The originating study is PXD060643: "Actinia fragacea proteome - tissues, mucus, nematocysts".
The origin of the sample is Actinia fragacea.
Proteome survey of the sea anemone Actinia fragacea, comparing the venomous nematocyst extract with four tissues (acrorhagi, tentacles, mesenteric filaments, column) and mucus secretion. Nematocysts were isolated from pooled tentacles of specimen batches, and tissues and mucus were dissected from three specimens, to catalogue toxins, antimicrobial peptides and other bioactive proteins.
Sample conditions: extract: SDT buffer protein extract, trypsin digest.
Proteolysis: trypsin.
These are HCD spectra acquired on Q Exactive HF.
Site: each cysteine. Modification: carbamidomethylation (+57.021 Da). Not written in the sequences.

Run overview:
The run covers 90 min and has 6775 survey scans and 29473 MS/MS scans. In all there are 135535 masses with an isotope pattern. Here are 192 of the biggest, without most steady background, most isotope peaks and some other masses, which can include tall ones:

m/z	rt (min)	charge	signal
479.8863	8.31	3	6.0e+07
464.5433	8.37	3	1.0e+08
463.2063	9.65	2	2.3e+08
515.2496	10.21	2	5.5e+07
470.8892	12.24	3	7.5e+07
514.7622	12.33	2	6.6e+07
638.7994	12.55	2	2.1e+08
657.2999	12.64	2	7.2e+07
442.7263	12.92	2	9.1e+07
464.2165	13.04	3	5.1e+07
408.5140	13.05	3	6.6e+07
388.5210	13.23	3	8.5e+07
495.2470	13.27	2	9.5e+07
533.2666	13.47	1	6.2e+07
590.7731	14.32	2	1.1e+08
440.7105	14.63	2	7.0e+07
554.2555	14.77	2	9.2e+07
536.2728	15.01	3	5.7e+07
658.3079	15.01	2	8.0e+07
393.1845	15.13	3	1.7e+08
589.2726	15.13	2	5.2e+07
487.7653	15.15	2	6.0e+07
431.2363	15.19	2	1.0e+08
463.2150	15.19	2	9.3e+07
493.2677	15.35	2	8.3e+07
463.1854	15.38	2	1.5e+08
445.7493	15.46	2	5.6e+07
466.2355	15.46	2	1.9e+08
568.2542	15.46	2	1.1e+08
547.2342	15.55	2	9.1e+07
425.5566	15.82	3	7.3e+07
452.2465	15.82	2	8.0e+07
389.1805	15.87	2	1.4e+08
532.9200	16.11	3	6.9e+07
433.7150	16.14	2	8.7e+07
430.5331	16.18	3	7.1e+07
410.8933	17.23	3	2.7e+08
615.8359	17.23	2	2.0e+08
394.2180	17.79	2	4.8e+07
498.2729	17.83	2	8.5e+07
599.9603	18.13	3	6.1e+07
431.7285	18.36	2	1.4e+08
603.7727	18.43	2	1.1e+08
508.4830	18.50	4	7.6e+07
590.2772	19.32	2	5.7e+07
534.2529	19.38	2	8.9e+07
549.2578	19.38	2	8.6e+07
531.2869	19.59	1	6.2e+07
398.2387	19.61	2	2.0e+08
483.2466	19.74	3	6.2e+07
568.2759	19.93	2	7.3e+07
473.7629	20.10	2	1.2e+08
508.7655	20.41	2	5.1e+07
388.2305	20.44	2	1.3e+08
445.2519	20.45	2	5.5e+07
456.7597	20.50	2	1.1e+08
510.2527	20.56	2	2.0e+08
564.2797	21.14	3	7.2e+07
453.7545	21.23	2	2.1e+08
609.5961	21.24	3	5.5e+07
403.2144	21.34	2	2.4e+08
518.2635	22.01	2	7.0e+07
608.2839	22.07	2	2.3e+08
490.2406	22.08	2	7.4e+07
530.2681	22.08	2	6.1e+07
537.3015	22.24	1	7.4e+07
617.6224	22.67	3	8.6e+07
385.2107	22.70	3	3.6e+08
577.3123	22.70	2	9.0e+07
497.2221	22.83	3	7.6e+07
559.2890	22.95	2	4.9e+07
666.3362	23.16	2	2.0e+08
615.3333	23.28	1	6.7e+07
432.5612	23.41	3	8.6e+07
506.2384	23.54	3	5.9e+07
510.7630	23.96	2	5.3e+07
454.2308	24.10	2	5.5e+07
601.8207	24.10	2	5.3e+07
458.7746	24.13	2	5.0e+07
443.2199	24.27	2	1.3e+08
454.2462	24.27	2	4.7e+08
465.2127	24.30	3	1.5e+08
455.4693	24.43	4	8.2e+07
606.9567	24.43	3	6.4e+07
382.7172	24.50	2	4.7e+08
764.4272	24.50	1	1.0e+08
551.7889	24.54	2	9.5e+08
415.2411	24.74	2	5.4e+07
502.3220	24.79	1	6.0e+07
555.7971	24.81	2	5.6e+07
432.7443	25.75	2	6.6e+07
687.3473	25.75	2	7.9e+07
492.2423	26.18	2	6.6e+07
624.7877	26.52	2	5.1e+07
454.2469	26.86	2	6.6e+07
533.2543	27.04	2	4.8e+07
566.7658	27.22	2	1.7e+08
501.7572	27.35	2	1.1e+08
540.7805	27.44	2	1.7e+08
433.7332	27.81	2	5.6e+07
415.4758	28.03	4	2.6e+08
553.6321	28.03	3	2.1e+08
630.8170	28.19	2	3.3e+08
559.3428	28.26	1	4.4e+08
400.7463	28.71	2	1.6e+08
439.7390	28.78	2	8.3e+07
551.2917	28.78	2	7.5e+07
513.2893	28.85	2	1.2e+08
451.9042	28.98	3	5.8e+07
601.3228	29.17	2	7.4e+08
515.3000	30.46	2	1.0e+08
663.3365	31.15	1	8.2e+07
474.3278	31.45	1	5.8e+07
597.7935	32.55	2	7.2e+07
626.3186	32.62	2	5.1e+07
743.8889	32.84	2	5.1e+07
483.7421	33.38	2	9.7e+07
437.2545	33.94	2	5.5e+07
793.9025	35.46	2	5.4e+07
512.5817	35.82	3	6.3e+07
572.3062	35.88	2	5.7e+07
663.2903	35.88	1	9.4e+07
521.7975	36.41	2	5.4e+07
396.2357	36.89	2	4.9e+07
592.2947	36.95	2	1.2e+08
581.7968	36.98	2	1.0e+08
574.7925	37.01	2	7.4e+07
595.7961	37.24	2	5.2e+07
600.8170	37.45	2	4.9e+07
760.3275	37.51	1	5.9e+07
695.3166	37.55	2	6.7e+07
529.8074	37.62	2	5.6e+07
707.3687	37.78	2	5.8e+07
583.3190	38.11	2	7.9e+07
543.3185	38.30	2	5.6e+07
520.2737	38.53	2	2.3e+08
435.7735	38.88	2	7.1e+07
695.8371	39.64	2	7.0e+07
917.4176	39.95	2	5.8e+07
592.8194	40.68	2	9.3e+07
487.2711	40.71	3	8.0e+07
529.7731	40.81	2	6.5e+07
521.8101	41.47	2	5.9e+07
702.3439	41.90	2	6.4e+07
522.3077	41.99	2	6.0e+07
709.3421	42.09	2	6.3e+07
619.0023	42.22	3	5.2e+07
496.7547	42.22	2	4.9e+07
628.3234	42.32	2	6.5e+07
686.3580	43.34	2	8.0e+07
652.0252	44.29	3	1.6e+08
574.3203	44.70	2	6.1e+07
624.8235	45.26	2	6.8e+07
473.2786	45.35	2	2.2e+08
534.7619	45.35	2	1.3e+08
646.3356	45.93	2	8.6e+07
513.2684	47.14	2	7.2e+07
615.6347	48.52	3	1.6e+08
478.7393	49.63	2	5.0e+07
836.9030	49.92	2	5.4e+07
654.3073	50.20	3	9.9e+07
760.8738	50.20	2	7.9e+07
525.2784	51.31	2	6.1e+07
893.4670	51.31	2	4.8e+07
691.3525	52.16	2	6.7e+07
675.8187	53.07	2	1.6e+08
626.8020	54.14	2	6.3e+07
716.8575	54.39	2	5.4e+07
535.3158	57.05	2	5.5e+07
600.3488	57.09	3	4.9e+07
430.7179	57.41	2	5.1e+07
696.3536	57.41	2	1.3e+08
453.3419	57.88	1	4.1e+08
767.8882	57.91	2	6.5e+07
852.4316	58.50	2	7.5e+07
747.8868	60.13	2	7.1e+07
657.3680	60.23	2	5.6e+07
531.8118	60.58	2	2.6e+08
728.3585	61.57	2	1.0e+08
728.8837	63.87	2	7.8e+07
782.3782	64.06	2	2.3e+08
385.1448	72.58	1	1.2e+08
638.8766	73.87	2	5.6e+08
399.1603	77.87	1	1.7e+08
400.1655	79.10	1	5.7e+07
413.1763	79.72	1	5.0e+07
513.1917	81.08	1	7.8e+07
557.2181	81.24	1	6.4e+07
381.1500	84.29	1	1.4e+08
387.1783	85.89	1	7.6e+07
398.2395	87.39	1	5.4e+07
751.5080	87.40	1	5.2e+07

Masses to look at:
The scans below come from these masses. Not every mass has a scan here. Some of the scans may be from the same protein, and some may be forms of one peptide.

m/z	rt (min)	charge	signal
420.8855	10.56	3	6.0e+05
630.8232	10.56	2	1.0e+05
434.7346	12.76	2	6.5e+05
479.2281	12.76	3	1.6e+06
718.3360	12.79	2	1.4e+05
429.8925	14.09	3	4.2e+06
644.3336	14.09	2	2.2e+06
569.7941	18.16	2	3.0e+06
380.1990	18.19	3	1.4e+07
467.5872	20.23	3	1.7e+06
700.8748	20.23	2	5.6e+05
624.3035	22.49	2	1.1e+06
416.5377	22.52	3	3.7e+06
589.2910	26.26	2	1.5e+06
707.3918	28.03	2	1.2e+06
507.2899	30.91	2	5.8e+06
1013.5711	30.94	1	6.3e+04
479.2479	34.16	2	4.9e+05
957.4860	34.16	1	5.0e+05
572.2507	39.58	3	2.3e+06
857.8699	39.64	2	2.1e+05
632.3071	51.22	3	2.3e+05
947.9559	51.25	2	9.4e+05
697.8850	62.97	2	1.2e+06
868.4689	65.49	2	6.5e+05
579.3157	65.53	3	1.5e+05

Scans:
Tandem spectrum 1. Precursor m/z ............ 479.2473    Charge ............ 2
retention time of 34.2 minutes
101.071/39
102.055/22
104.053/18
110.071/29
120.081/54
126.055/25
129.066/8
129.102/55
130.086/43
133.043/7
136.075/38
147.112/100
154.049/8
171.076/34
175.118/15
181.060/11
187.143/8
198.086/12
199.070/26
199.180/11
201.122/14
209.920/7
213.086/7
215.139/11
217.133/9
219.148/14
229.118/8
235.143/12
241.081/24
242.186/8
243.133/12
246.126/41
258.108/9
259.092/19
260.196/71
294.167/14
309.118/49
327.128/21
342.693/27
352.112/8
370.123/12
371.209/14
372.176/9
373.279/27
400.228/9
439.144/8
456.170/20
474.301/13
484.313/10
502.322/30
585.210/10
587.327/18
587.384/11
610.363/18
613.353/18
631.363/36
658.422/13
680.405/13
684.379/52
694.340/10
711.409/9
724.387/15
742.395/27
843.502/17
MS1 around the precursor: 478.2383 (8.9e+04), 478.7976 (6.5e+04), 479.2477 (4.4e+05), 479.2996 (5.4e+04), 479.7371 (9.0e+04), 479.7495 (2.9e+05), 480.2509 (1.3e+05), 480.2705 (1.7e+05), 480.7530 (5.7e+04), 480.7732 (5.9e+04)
Fragment annotation: {"147.11": "y(1) +K", "260.20": "y(2) +L", "373.28": "y(3) +I", "502.32": "y(4) +E", "631.36": "y(5) +E", "199.07": "b(2) +[Gln->pyro-Glu]-QS", "327.13": "b(3) +Q", "456.17": "b(4) +E", "585.21": "b(5) +E", "129.10": "y(1)-18", "130.09": "y(1)-17", "242.19": "y(2)-18", "484.31": "y(4)-18", "613.35": "y(5)-18", "742.40": "y(6)-17", "371.21": "y(6)-18^2", "181.06": "b(2)-18", "309.12": "b(3)-18", "439.14": "b(4)-17", "171.08": "a(2)", "215.14": "int EI-28", "241.08": "int EE-18", "243.13": "int EI", "258.11": "int QE", "259.09": "int EE", "372.18": "int EEI", "101.07": "imm. Q", "102.06": "imm. E"}
Best match: [Gln->pyro-Glu]-QSQEEILK
Reliability: 99%
Source protein: GRIP and coiled-coil domain-containing protein 2-like (LOC116301995, A0A6P8IJG5, Actinia tenebrosa)
Likely co-fragmented peptide: IGQAIISVR, 2+, precursor 478.80. Ions: y(1) 175.12, y(4) 474.30, y(5) 587.38, y(6) 658.42, y(8) 843.50

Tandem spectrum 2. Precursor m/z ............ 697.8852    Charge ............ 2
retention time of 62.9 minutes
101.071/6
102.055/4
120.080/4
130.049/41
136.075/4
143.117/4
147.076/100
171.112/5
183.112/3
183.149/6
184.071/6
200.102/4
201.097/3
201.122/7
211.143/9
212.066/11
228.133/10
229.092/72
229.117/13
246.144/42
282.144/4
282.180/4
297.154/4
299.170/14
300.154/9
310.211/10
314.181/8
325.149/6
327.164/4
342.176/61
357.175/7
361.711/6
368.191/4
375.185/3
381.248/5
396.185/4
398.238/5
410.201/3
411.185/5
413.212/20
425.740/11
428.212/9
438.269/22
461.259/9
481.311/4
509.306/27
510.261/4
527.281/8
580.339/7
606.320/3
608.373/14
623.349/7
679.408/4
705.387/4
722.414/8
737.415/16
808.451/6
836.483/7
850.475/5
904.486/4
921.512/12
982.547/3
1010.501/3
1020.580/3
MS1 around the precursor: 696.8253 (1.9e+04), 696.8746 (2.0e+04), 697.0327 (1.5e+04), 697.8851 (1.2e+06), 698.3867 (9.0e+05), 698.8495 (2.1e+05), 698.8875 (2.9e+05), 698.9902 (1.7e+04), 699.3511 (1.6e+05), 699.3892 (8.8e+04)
Fragment annotation: {"147.08": "y(1) +Q", "246.14": "y(2) +V", "375.19": "y(3) +E", "982.55": "y(9)", "229.09": "b(2) +NN", "342.18": "b(3) +I", "413.21": "b(4) +A", "510.26": "b(5) +P", "623.35": "b(6) +I", "722.41": "b(7) +V", "850.48": "b(8) +Q", "921.51": "b(9) +A", "1020.58": "b(10) +V", "130.05": "y(1)-17", "228.13": "y(2)-18", "229.12": "y(2)-17", "357.18": "y(3)-18", "527.28": "y(5)-18", "212.07": "b(2)-17", "325.15": "b(3)-17", "396.19": "b(4)-17", "606.32": "b(6)-17", "705.39": "b(7)-17", "904.49": "b(9)-17", "201.10": "a(2)", "314.18": "a(3)", "143.12": "int AV-28", "171.11": "int AV", "183.15": "int PI-28", "200.10": "int QA", "211.14": "int PI", "282.14": "int AVE-18", "282.18": "int IAP", "299.17": "int NIA", "300.15": "int AVE", "310.21": "int PIV", "381.25": "int APIV", "398.24": "int VQAV", "428.21": "int QAVE", "438.27": "int PIVQ", "509.31": "int PIVQA", "608.37": "int PIVQAV", "101.07": "imm. Q", "102.06": "imm. E"}
Best match: NNIAPIVQAVEVQ
Reliability: 99%
Source protein: GRIP and coiled-coil domain-containing protein 2-like (LOC116301995, A0A6P8IJG5, Actinia tenebrosa)

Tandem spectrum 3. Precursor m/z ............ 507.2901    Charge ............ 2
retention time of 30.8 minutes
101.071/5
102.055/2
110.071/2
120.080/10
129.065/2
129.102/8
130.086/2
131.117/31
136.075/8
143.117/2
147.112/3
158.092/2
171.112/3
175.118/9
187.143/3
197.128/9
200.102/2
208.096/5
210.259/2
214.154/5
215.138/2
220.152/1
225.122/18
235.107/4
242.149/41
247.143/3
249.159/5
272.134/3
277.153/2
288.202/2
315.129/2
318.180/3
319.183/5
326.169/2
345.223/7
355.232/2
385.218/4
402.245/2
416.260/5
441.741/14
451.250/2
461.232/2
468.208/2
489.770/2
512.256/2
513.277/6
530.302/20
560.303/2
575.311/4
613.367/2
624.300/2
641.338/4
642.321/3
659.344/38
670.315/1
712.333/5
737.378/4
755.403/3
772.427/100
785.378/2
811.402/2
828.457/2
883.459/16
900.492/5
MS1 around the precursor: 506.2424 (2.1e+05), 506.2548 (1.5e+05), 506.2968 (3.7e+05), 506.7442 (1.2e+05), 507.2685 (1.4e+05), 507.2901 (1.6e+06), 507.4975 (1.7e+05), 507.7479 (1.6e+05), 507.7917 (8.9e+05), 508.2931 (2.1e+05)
Fragment annotation: {"175.12": "y(1) +R", "288.20": "y(2) +L", "345.22": "y(3) +G", "416.26": "y(4) +A", "530.30": "y(5) +N", "659.34": "y(6) +E", "772.43": "y(7) +I", "900.49": "y(8) +Q", "242.15": "b(2) +LQ", "355.23": "b(3) +I", "158.09": "y(1)-17", "513.28": "y(5)-17", "641.34": "y(6)-18", "642.32": "y(6)-17", "755.40": "y(7)-17", "883.46": "y(8)-17", "441.74": "y(8)-18^2", "225.12": "b(2)-17", "214.15": "a(2)", "129.07": "int AG", "143.12": "int GL-28", "171.11": "int GL", "315.13": "int ENA", "101.07": "imm. Q", "102.06": "imm. E"}
Best match: LQIENAGLR
Reliability: 99%
Source protein: GRIP and coiled-coil domain-containing protein 2-like (LOC116301995, A0A6P8IJG5, Actinia tenebrosa)

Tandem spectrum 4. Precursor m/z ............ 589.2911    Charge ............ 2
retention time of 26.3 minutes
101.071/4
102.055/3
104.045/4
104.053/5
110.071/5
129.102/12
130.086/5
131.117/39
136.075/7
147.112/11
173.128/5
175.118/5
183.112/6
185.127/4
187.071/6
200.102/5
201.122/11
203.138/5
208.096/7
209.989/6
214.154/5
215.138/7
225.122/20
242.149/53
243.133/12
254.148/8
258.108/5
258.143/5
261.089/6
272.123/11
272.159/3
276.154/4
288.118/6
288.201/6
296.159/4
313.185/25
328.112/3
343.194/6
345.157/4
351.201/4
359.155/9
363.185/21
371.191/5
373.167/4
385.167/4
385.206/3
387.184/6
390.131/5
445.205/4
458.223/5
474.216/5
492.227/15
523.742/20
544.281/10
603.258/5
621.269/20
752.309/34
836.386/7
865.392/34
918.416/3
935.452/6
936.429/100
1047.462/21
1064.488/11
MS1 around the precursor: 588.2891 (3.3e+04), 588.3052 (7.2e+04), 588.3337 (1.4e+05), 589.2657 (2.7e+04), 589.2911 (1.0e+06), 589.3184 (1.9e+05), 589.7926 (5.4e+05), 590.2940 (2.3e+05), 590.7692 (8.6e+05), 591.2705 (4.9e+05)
Fragment annotation: {"147.11": "y(1) +K", "276.15": "y(2) +E", "363.19": "y(3) +S", "492.23": "y(4) +E", "621.27": "y(5) +E", "752.31": "y(6) +M", "865.39": "y(7) +L", "936.43": "y(8) +A", "1064.49": "y(9) +Q", "242.15": "b(2) +IQ", "313.19": "b(3) +A", "129.10": "y(1)-18", "130.09": "y(1)-17", "258.14": "y(2)-18", "474.22": "y(4)-18", "603.26": "y(5)-18", "918.42": "y(8)-18", "1047.46": "y(9)-17", "523.74": "y(9)-18^2", "225.12": "b(2)-17", "296.16": "b(3)-17", "214.15": "a(2)", "185.13": "int AL", "200.10": "int QA", "261.09": "int ME", "390.13": "int MEE", "101.07": "imm. Q", "102.06": "imm. E", "104.05": "imm. M"}
Best match: IQALMEESEK
Reliability: 99%
Source protein: GRIP and coiled-coil domain-containing protein 2-like (LOC116301995, A0A6P8IJG5, Actinia tenebrosa)

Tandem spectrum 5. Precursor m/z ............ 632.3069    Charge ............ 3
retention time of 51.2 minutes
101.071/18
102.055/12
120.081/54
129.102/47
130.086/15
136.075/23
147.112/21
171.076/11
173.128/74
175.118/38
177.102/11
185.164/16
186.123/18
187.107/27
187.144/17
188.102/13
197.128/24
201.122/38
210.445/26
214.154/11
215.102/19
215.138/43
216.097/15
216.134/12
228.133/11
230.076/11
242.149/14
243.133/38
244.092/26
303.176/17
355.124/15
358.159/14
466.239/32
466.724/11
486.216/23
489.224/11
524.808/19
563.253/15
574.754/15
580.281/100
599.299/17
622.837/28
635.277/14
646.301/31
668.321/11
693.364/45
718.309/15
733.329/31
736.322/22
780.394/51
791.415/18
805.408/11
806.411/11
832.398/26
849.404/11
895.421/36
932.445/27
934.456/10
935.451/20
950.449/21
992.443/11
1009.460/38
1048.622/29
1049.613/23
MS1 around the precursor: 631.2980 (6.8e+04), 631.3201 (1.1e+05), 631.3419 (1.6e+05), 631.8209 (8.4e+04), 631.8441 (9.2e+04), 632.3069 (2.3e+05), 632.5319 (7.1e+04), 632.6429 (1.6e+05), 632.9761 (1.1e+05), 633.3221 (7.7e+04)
Fragment annotation: {"175.12": "y(1) +R", "303.18": "y(2) +Q", "466.24": "y(3) +Y", "580.28": "y(4) +N", "693.36": "y(5) +L", "780.39": "y(6) +S", "895.42": "y(7) +D", "1009.46": "y(8) +N", "243.13": "b(2) +LE", "358.16": "b(3) +D", "486.22": "b(4) +Q", "599.30": "b(5) +L", "563.25": "y(4)-17", "992.44": "y(8)-17", "668.32": "b(6)-18", "215.14": "a(2)", "101.07": "imm. Q", "102.06": "imm. E", "136.08": "imm. Y"}
Best match: LEDQLSSLNDSLNYQR
Reliability: 99%
Source protein: GRIP and coiled-coil domain-containing protein 2-like (LOC116301995, A0A6P8IJG5, Actinia tenebrosa)

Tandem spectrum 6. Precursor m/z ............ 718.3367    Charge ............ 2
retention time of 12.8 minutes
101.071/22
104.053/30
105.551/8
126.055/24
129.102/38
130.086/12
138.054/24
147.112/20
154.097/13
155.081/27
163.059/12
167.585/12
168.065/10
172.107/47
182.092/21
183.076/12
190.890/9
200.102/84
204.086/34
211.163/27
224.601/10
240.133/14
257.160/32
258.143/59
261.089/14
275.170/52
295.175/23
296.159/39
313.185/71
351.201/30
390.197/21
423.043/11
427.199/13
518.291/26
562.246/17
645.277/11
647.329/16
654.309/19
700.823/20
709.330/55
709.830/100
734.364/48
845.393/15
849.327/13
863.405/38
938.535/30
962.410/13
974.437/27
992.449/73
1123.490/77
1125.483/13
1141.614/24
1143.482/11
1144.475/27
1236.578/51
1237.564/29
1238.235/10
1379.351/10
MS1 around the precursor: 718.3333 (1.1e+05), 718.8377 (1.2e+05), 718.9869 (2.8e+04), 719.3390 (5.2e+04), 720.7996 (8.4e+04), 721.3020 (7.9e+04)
Fragment annotation: {"147.11": "y(1) +K", "275.17": "y(2) +Q", "390.20": "y(3) +D", "518.29": "y(4) +K", "647.33": "y(5) +E", "734.36": "y(6) +S", "863.41": "y(7) +E", "992.45": "y(8) +E", "1123.49": "y(9) +M", "562.25": "y(9)^2", "1236.58": "y(10) +L", "654.31": "y(11)^2 +A", "200.10": "b(2) +QA", "313.19": "b(3) +L", "129.10": "y(1)-18", "130.09": "y(1)-17", "257.16": "y(2)-18", "258.14": "y(2)-17", "845.39": "y(7)-18", "974.44": "y(8)-18", "182.09": "b(2)-18", "183.08": "b(2)-17", "295.18": "b(3)-18", "296.16": "b(3)-17", "427.20": "b(4)-17", "1144.48": "b(10)-17", "101.07": "a(1)", "172.11": "a(2)", "709.33": "precursor-18^2", "709.83": "precursor-17^2", "261.09": "int ME", "104.05": "imm. M"}
Best match: QALMEESEKDQK
Reliability: 99%
Source protein: GRIP and coiled-coil domain-containing protein 2-like (LOC116301995, A0A6P8IJG5, Actinia tenebrosa)

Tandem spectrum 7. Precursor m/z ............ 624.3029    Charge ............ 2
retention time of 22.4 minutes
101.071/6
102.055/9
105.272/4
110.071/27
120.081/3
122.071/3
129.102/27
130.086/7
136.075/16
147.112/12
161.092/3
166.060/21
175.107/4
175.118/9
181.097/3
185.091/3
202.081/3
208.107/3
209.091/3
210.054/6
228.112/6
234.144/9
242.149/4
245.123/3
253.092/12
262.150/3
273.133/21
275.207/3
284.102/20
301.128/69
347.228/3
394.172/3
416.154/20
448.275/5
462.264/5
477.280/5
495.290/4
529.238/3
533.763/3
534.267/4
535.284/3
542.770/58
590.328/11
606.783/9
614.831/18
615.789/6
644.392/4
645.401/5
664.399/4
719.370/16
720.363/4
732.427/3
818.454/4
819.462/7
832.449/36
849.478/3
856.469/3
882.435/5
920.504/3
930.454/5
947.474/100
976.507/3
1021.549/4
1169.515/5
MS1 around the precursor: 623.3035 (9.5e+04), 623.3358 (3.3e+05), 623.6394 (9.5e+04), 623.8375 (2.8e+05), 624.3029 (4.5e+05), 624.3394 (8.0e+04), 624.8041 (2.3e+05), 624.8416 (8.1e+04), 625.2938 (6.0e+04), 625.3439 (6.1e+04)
Fragment annotation: {"175.12": "y(1) +R", "262.15": "y(2) +S", "462.26": "y(4) +SL", "590.33": "y(5) +Q", "719.37": "y(6) +E", "832.45": "y(7) +L", "947.47": "y(8) +D", "542.77": "y(9)^2 +H", "301.13": "b(2) +YH", "416.15": "b(3) +D", "529.24": "b(4) +L", "245.12": "y(2)-17", "930.45": "y(8)-17", "533.76": "y(9)-18^2", "273.13": "a(2)", "615.79": "precursor-17^2", "253.09": "int HD", "101.07": "imm. Q", "102.06": "imm. E", "110.07": "imm. H", "136.08": "imm. Y", "534.27": "y(9)-18^2+i"}
Best match: YHDLEQSLSR
Reliability: 99%
Source protein: GRIP and coiled-coil domain-containing protein 2-like (LOC116301995, A0A6P8IJG5, Actinia tenebrosa)

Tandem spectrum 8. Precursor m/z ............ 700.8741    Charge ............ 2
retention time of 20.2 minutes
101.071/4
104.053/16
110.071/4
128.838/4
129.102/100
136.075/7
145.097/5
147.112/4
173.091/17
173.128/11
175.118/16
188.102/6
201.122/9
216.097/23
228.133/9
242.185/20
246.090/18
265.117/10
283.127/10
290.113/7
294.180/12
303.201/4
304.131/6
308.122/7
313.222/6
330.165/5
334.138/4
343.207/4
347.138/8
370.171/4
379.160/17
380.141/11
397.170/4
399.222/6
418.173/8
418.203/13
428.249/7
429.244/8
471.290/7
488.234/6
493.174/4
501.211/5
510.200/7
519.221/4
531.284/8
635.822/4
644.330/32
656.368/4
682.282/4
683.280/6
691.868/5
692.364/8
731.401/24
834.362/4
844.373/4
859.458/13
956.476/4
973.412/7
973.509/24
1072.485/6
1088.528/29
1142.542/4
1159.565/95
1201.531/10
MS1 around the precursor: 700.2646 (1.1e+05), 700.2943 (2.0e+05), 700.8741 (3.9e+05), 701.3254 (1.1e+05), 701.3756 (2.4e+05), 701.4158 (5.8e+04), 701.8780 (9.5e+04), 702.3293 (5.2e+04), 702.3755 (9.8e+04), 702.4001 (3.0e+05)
Fragment annotation: {"175.12": "y(1) +R", "418.20": "y(3) +NE", "531.28": "y(4) +I", "731.40": "y(6) +SL", "859.46": "y(7) +Q", "973.51": "y(8) +N", "1088.53": "y(9) +D", "1159.57": "y(10) +A", "644.33": "y(11)^2 +K", "242.19": "b(2) +LK", "313.22": "b(3) +A", "428.25": "b(4) +D", "956.48": "y(8)-17", "1142.54": "y(10)-17", "635.82": "y(11)-17^2", "691.87": "precursor-18^2", "692.36": "precursor-17^2", "188.10": "int QS-28", "216.10": "int QS", "228.13": "int IN", "101.07": "imm. Q"}
Best match: LKADNQSLINER
Reliability: 99%
Source protein: GRIP and coiled-coil domain-containing protein 2-like (LOC116301995, A0A6P8IJG5, Actinia tenebrosa)
Likely co-fragmented peptide: TVEVEQDEEPAR, 2+, precursor 701.32. Ions: b(2) 201.12, b(3) 330.17, y(3) 343.21, y(7) 844.37, y(8) 973.41, y(9) 1072.49, y(10) 1201.53

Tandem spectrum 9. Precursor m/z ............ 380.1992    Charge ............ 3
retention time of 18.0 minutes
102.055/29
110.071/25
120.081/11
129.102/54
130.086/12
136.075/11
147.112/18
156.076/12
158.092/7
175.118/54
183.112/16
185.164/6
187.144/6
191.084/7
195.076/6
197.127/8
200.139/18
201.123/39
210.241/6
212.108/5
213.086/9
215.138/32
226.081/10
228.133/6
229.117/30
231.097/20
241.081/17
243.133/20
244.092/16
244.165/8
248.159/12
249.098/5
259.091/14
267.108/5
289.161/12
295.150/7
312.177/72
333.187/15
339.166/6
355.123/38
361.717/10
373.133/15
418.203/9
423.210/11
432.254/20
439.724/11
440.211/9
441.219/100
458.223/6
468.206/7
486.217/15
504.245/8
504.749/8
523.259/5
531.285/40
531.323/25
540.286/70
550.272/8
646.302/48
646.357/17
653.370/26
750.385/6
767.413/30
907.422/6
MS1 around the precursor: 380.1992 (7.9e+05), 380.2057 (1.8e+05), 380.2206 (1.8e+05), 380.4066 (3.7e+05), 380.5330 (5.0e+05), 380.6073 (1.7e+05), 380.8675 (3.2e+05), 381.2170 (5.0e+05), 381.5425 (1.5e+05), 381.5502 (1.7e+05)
Fragment annotation: {"175.12": "y(1) +R", "312.18": "y(2) +H", "441.22": "y(3) +E", "540.29": "y(4) +V", "653.37": "y(5) +L", "767.41": "y(6) +N", "243.13": "b(2) +IE", "486.22": "b(4) +EN", "158.09": "y(1)-17", "295.15": "y(2)-17", "423.21": "y(3)-18", "212.11": "y(3)-18^2", "523.26": "y(4)-17", "750.39": "y(6)-17", "439.72": "y(7)-18^2", "504.25": "y(8)-18^2", "468.21": "b(4)-18", "215.14": "a(2)", "458.22": "a(4)", "200.14": "int NL-28", "201.12": "int VE-28", "226.08": "int EN-18", "228.13": "int NL", "229.12": "int VE", "231.10": "int EE-28", "241.08": "int EE-18", "244.09": "int EN", "249.10": "int EH-18", "259.09": "int EE", "267.11": "int EH", "355.12": "int EEN-18", "373.13": "int EEN", "102.06": "imm. E", "110.07": "imm. H", "504.75": "y(8)-18^2+i"}
Best match: IEENLVEHR
Reliability: 99%
Source protein: GRIP and coiled-coil domain-containing protein 2-like (LOC116301995, A0A6P8IJG5, Actinia tenebrosa)

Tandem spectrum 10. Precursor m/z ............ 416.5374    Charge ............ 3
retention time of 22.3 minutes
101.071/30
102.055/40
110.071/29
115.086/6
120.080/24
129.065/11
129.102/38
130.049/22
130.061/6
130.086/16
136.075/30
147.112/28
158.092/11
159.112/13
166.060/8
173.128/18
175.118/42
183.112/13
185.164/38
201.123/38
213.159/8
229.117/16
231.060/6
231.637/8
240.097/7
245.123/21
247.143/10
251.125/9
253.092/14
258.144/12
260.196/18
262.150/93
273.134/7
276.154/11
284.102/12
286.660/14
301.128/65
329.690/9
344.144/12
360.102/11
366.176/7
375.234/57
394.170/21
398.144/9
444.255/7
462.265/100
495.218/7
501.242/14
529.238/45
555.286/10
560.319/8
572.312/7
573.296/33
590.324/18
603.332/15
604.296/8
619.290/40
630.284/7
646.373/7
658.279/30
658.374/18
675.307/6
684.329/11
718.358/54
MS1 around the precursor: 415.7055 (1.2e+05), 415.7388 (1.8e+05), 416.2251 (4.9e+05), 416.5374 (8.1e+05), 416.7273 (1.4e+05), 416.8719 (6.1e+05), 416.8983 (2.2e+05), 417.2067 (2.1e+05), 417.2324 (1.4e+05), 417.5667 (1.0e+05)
Same neutral mass as scan 7, at another charge and at about the same time. Shared peaks include that scan's b(2), b(4), y(1), y(2), y(4) and y(5).
Fragment annotation: {"175.12": "y(1) +R", "262.15": "y(2) +S", "375.23": "y(3) +L", "462.27": "y(4) +S", "231.64": "y(4)^2", "590.32": "y(5) +Q", "301.13": "b(2) +YH", "529.24": "b(4) +DL", "658.28": "b(5) +E", "158.09": "y(1)-17", "245.12": "y(2)-17", "444.26": "y(4)-18", "572.31": "y(5)-18", "573.30": "y(5)-17", "286.66": "y(5)-18^2", "398.14": "b(3)-18", "273.13": "a(2)", "501.24": "a(4)", "630.28": "a(5)", "173.13": "int SL-28", "183.11": "int SL-18", "201.12": "int SL", "229.12": "int DL", "253.09": "int HD", "366.18": "int HDL", "495.22": "int HDLE", "101.07": "imm. Q", "102.06": "imm. E", "110.07": "imm. H", "136.08": "imm. Y"}
Best match: YHDLEQSLSR
Reliability: 99%
Source protein: GRIP and coiled-coil domain-containing protein 2-like (LOC116301995, A0A6P8IJG5, Actinia tenebrosa)

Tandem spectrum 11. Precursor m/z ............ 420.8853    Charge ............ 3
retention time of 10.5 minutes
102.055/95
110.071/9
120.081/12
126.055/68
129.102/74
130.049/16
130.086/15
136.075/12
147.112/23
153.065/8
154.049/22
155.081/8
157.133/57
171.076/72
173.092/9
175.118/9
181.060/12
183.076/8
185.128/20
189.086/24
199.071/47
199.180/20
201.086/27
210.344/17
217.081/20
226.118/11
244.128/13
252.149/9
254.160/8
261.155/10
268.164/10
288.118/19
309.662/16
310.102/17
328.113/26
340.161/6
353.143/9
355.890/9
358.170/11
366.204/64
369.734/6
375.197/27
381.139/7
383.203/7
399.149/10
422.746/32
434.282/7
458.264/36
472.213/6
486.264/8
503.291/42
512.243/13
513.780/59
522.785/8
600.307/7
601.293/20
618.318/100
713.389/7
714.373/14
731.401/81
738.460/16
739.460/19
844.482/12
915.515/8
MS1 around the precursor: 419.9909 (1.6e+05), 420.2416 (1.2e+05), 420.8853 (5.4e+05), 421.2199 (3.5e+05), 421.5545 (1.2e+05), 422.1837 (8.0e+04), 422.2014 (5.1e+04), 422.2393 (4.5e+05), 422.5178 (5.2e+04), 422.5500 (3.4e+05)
Fragment annotation: {"147.11": "y(1) +K", "261.16": "y(2) +N", "375.20": "y(3) +N", "503.29": "y(4) +K", "252.15": "y(4)^2", "618.32": "y(5) +D", "309.66": "y(5)^2", "731.40": "y(6) +I", "366.20": "y(6)^2", "844.48": "y(7) +I", "422.75": "y(7)^2", "915.52": "y(8) +A", "458.26": "y(8)^2", "522.79": "y(9)^2 +E", "217.08": "b(2) +ES", "129.10": "y(1)-18", "130.09": "y(1)-17", "244.13": "y(2)-17", "358.17": "y(3)-17", "486.26": "y(4)-17", "600.31": "y(5)-18", "601.29": "y(5)-17", "713.39": "y(6)-18", "714.37": "y(6)-17", "513.78": "y(9)-18^2", "199.07": "b(2)-18", "328.11": "b(3)-18", "399.15": "b(4)-18", "102.06": "a(1)", "189.09": "a(2)", "157.13": "int AI-28", "173.09": "int EA-28", "183.08": "int EA-18", "185.13": "int AI", "201.09": "int EA", "288.12": "int SEA", "472.21": "int DKNN"}
Best match: ESEAIIDKNNK
Reliability: 99%
Source protein: GRIP and coiled-coil domain-containing protein 2-like (LOC116301995, A0A6P8IJG5, Actinia tenebrosa)

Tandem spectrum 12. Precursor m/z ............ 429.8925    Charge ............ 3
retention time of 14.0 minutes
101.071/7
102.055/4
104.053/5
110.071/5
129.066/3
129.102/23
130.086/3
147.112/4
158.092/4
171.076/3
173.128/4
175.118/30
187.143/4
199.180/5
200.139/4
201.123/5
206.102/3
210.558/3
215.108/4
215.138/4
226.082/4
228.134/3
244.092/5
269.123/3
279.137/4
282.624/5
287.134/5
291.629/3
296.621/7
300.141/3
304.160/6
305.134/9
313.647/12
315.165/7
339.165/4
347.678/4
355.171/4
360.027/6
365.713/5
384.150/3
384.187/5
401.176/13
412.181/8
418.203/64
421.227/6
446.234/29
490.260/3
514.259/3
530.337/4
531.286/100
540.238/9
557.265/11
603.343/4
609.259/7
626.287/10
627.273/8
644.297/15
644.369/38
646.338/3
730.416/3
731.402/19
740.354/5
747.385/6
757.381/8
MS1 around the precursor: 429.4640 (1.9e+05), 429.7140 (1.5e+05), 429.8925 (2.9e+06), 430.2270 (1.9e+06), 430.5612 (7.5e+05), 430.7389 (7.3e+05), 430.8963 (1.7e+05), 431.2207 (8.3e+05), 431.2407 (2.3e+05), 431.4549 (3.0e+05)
Compared with scan 8, the neutral mass is about 113.08 Da lighter. The peaks in common include that scan's y(1), y(3), y(4) and y(6). Moved by the same mass: scan 8's b(3) to 200.14 (b(2) here), b(4) to 315.17 (b(3) here).
Fragment annotation: {"175.12": "y(1) +R", "304.16": "y(2) +E", "418.20": "y(3) +N", "531.29": "y(4) +I", "644.37": "y(5) +L", "731.40": "y(6) +S", "200.14": "b(2) +KA", "315.17": "b(3) +D", "215.11": "b(4)^2 +N", "557.27": "b(5) +Q", "279.14": "b(5)^2", "644.30": "b(6) +S", "757.38": "b(7) +L", "158.09": "y(1)-17", "287.13": "y(2)-17", "401.18": "y(3)-17", "514.26": "y(4)-17", "421.23": "y(7)-18^2", "412.18": "b(4)-17", "206.10": "b(4)-18^2", "540.24": "b(5)-17", "626.29": "b(6)-18", "627.27": "b(6)-17", "313.65": "b(6)-18^2", "740.35": "b(7)-17", "173.13": "int SL-28", "201.12": "int SL", "226.08": "int NE-18", "228.13": "int IN", "244.09": "int NE", "101.07": "imm. Q", "102.06": "imm. E"}
Best match: KADNQSLINER
Reliability: 99%
Source protein: GRIP and coiled-coil domain-containing protein 2-like (LOC116301995, A0A6P8IJG5, Actinia tenebrosa)

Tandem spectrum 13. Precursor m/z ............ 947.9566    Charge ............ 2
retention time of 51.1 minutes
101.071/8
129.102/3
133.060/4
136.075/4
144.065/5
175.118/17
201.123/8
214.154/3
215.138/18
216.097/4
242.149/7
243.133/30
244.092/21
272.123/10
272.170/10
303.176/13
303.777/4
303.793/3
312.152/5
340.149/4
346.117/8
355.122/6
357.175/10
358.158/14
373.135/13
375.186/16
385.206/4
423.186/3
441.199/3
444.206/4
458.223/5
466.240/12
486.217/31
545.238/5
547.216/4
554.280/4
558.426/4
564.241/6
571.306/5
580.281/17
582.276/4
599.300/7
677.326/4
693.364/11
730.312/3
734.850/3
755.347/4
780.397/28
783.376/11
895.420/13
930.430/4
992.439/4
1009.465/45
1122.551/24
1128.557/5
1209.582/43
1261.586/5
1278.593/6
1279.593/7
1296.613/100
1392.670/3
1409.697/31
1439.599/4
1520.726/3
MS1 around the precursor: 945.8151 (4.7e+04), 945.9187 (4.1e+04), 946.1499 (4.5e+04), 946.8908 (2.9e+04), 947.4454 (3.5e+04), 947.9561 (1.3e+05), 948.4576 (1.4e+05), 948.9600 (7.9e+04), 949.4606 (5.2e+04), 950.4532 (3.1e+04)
The same neutral mass as scan 5, in a different charge state and at about the same time. Recurring here: that scan's y(1), y(2), y(3), y(4), y(5), y(6), y(7) and y(8).
Fragment annotation: {"175.12": "y(1) +R", "303.18": "y(2) +Q", "466.24": "y(3) +Y", "580.28": "y(4) +N", "693.36": "y(5) +L", "780.40": "y(6) +S", "895.42": "y(7) +D", "1009.47": "y(8) +N", "1122.55": "y(9) +L", "1209.58": "y(10) +S", "1296.61": "y(11) +S", "1409.70": "y(12) +L", "243.13": "b(2) +LE", "358.16": "b(3) +D", "486.22": "b(4) +Q", "599.30": "b(5) +L", "992.44": "y(8)-17", "1278.59": "y(11)-18", "1279.59": "y(11)-17", "1392.67": "y(12)-17", "1520.73": "y(13)-17", "340.15": "b(3)-18", "582.28": "b(5)-17", "755.35": "b(7)-18", "215.14": "a(2)", "458.22": "a(4)", "571.31": "a(5)", "201.12": "int LS", "214.15": "int QL-28", "216.10": "int DQ-28", "242.15": "int QL", "244.09": "int DQ", "355.12": "int EDQ-18", "357.18": "int DQL", "373.14": "int EDQ", "444.21": "int DQLS", "101.07": "imm. Q", "136.08": "imm. Y"}
Best match: LEDQLSSLNDSLNYQR
Reliability: 99%
Source protein: GRIP and coiled-coil domain-containing protein 2-like (LOC116301995, A0A6P8IJG5, Actinia tenebrosa)

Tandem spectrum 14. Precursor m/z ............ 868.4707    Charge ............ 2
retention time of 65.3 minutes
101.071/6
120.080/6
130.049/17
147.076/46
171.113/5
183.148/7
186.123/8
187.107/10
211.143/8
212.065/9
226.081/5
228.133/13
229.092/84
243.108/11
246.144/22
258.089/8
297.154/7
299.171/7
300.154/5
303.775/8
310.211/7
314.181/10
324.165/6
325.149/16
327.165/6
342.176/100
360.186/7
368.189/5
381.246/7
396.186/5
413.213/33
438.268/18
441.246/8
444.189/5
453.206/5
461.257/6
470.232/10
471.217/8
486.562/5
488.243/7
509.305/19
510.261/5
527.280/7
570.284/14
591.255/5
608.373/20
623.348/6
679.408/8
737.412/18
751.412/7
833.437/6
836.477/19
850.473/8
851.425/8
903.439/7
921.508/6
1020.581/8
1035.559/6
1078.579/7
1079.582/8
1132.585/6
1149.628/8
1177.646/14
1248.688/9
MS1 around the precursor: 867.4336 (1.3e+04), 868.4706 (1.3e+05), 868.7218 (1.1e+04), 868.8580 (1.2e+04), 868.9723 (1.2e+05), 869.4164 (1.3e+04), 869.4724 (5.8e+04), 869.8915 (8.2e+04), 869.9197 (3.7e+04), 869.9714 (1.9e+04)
Relative to scan 2, this peptide measures about 341.17 Da heavier. The peaks in common include that scan's b(4), b(5), b(6), b(8), b(9), b(10), y(1) and y(2).
Fragment annotation: {"147.08": "y(1) +Q", "246.14": "y(2) +V", "360.19": "y(3) +N", "488.24": "y(4) +Q", "229.09": "b(2) +NN", "342.18": "b(3) +I", "413.21": "b(4) +A", "510.26": "b(5) +P", "623.35": "b(6) +I", "850.47": "b(8) +VQ", "921.51": "b(9) +A", "1020.58": "b(10) +V", "1149.63": "b(11) +E", "1248.69": "b(12) +V", "130.05": "y(1)-17", "228.13": "y(2)-18", "470.23": "y(4)-18", "471.22": "y(4)-17", "570.28": "y(5)-17", "212.07": "b(2)-17", "324.17": "b(3)-18", "325.15": "b(3)-17", "396.19": "b(4)-17", "1132.59": "b(11)-17", "314.18": "a(3)", "171.11": "int AV", "183.15": "int PI-28", "211.14": "int PI", "243.11": "int QN", "299.17": "int NIA", "300.15": "int AVE", "310.21": "int PIV", "381.25": "int APIV", "438.27": "int PIVQ", "441.25": "int VQNV", "509.31": "int PIVQA", "608.37": "int PIVQAV", "101.07": "imm. Q"}
Best match: NNIAPIVQAVEVQNVQ
Reliability: 99%
Source protein: GRIP and coiled-coil domain-containing protein 2-like (LOC116301995, A0A6P8IJG5, Actinia tenebrosa)

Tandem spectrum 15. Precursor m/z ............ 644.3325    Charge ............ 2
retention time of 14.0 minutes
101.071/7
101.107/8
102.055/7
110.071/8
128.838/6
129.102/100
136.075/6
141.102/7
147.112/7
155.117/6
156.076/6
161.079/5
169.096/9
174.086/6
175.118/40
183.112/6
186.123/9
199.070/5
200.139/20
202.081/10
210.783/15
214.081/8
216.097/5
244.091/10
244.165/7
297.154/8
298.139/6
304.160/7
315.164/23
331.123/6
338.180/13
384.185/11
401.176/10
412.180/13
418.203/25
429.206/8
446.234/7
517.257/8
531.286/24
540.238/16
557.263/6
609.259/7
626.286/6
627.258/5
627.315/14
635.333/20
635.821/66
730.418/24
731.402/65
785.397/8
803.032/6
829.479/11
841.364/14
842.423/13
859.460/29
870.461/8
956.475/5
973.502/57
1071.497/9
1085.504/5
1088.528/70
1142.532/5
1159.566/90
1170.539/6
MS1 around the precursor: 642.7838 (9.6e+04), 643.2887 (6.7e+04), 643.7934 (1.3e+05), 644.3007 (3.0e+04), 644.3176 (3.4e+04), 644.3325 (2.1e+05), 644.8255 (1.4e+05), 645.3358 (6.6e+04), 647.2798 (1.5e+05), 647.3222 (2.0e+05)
The same neutral mass as scan 12, in a different charge state and at about the same time. The peaks in common include that scan's b(2), b(3), b(5), y(1), y(2), y(3), y(4) and y(6).
Fragment annotation: {"175.12": "y(1) +R", "304.16": "y(2) +E", "418.20": "y(3) +N", "531.29": "y(4) +I", "731.40": "y(6) +SL", "859.46": "y(7) +Q", "973.50": "y(8) +N", "1088.53": "y(9) +D", "1159.57": "y(10) +A", "200.14": "b(2) +KA", "315.16": "b(3) +D", "429.21": "b(4) +N", "557.26": "b(5) +Q", "870.46": "b(8) +SLI", "401.18": "y(3)-17", "956.48": "y(8)-17", "1071.50": "y(9)-17", "1142.53": "y(10)-17", "183.11": "b(2)-17", "297.15": "b(3)-18", "298.14": "b(3)-17", "412.18": "b(4)-17", "540.24": "b(5)-17", "626.29": "b(6)-18", "101.11": "a(1)", "635.33": "precursor-18^2", "635.82": "precursor-17^2", "216.10": "int QS", "244.09": "int NE", "101.07": "imm. Q", "102.06": "imm. E"}
Best match: KADNQSLINER
Reliability: 99%
Source protein: GRIP and coiled-coil domain-containing protein 2-like (LOC116301995, A0A6P8IJG5, Actinia tenebrosa)

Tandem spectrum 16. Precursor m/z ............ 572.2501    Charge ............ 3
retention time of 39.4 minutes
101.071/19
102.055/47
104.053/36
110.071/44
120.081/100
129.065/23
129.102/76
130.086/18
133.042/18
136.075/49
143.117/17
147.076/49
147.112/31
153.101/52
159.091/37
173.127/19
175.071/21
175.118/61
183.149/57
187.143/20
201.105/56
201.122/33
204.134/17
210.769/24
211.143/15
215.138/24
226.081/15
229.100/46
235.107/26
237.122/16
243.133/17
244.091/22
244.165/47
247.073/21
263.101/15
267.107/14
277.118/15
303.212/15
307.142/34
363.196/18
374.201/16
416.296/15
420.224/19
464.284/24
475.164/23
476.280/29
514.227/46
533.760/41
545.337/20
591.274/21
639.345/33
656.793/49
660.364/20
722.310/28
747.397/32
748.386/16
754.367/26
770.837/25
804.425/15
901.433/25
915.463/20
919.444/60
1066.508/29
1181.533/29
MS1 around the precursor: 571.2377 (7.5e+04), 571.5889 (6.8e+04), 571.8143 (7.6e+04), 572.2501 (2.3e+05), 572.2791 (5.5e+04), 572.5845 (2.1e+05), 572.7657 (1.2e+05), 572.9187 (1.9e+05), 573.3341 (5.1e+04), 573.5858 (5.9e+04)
Fragment annotation: {"175.12": "y(1) +R", "303.21": "y(2) +K", "416.30": "y(3) +I", "545.34": "y(4) +E", "660.36": "y(5) +D", "747.40": "y(6) +S", "374.20": "y(6)^2", "919.44": "y(8) +GD", "1066.51": "y(9) +F", "533.76": "y(9)^2", "1181.53": "y(10) +D", "591.27": "y(10)^2", "656.79": "y(11)^2 +M", "722.31": "y(12)^2 +M", "770.84": "y(13)^2 +P", "514.23": "y(13)^3", "175.07": "b(2) +SS", "901.43": "y(8)-18", "147.08": "a(2)", "475.16": "int PMMD", "102.06": "imm. E", "104.05": "imm. M", "120.08": "imm. F"}
Best match: SSPMMDFGDSDEIKR
Reliability: 99%
Source protein: GRIP and coiled-coil domain-containing protein 2-like (LOC116301995, A0A6P8IJG5, Actinia tenebrosa)

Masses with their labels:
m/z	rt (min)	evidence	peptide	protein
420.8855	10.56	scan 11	ESEAIIDKNNK	GRIP and coiled-coil domain-containing protein 2-like (A0A6P8IJG5)
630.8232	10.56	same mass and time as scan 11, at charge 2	ESEAIIDKNNK	GRIP and coiled-coil domain-containing protein 2-like (A0A6P8IJG5)
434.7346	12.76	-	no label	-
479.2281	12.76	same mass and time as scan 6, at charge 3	QALMEESEKDQK	GRIP and coiled-coil domain-containing protein 2-like (A0A6P8IJG5)
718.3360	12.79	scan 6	QALMEESEKDQK	GRIP and coiled-coil domain-containing protein 2-like (A0A6P8IJG5)
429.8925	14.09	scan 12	KADNQSLINER	GRIP and coiled-coil domain-containing protein 2-like (A0A6P8IJG5)
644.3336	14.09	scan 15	KADNQSLINER	GRIP and coiled-coil domain-containing protein 2-like (A0A6P8IJG5)
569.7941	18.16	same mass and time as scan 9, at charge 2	IEENLVEHR	GRIP and coiled-coil domain-containing protein 2-like (A0A6P8IJG5)
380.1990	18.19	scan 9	IEENLVEHR	GRIP and coiled-coil domain-containing protein 2-like (A0A6P8IJG5)
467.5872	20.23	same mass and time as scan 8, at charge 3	LKADNQSLINER	GRIP and coiled-coil domain-containing protein 2-like (A0A6P8IJG5)
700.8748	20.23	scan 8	LKADNQSLINER	GRIP and coiled-coil domain-containing protein 2-like (A0A6P8IJG5)
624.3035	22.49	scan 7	YHDLEQSLSR	GRIP and coiled-coil domain-containing protein 2-like (A0A6P8IJG5)
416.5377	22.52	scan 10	YHDLEQSLSR	GRIP and coiled-coil domain-containing protein 2-like (A0A6P8IJG5)
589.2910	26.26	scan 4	IQALMEESEK	GRIP and coiled-coil domain-containing protein 2-like (A0A6P8IJG5)
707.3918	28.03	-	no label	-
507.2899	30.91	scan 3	LQIENAGLR	GRIP and coiled-coil domain-containing protein 2-like (A0A6P8IJG5)
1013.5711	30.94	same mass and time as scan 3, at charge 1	LQIENAGLR	GRIP and coiled-coil domain-containing protein 2-like (A0A6P8IJG5)
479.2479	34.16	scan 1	[Gln->pyro-Glu]-QSQEEILK	GRIP and coiled-coil domain-containing protein 2-like (A0A6P8IJG5)
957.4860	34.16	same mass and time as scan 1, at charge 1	[Gln->pyro-Glu]-QSQEEILK	GRIP and coiled-coil domain-containing protein 2-like (A0A6P8IJG5)
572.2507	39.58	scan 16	SSPMMDFGDSDEIKR	GRIP and coiled-coil domain-containing protein 2-like (A0A6P8IJG5)
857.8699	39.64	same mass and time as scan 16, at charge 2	SSPMMDFGDSDEIKR	GRIP and coiled-coil domain-containing protein 2-like (A0A6P8IJG5)
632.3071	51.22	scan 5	LEDQLSSLNDSLNYQR	GRIP and coiled-coil domain-containing protein 2-like (A0A6P8IJG5)
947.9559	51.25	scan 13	LEDQLSSLNDSLNYQR	GRIP and coiled-coil domain-containing protein 2-like (A0A6P8IJG5)
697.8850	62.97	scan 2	NNIAPIVQAVEVQ	GRIP and coiled-coil domain-containing protein 2-like (A0A6P8IJG5)
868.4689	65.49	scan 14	NNIAPIVQAVEVQNVQ	GRIP and coiled-coil domain-containing protein 2-like (A0A6P8IJG5)
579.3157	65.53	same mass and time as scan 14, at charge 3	NNIAPIVQAVEVQNVQ	GRIP and coiled-coil domain-containing protein 2-like (A0A6P8IJG5)

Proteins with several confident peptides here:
- Scans 1, 2, 3, 4, 5, 6, 7, 8, 9, 10, 11, 12, 13, 14, 15 and 16: 13 peptides of GRIP and coiled-coil domain-containing protein 2-like (LOC116301995, A0A6P8IJG5, Actinia tenebrosa). These scans cover residues 1126-1135, 1184-1200, 1227-1242, 1269-1280, 1343-1355, 1382-1397, 1402-1425 and 1430-1440 of its 2836 residues.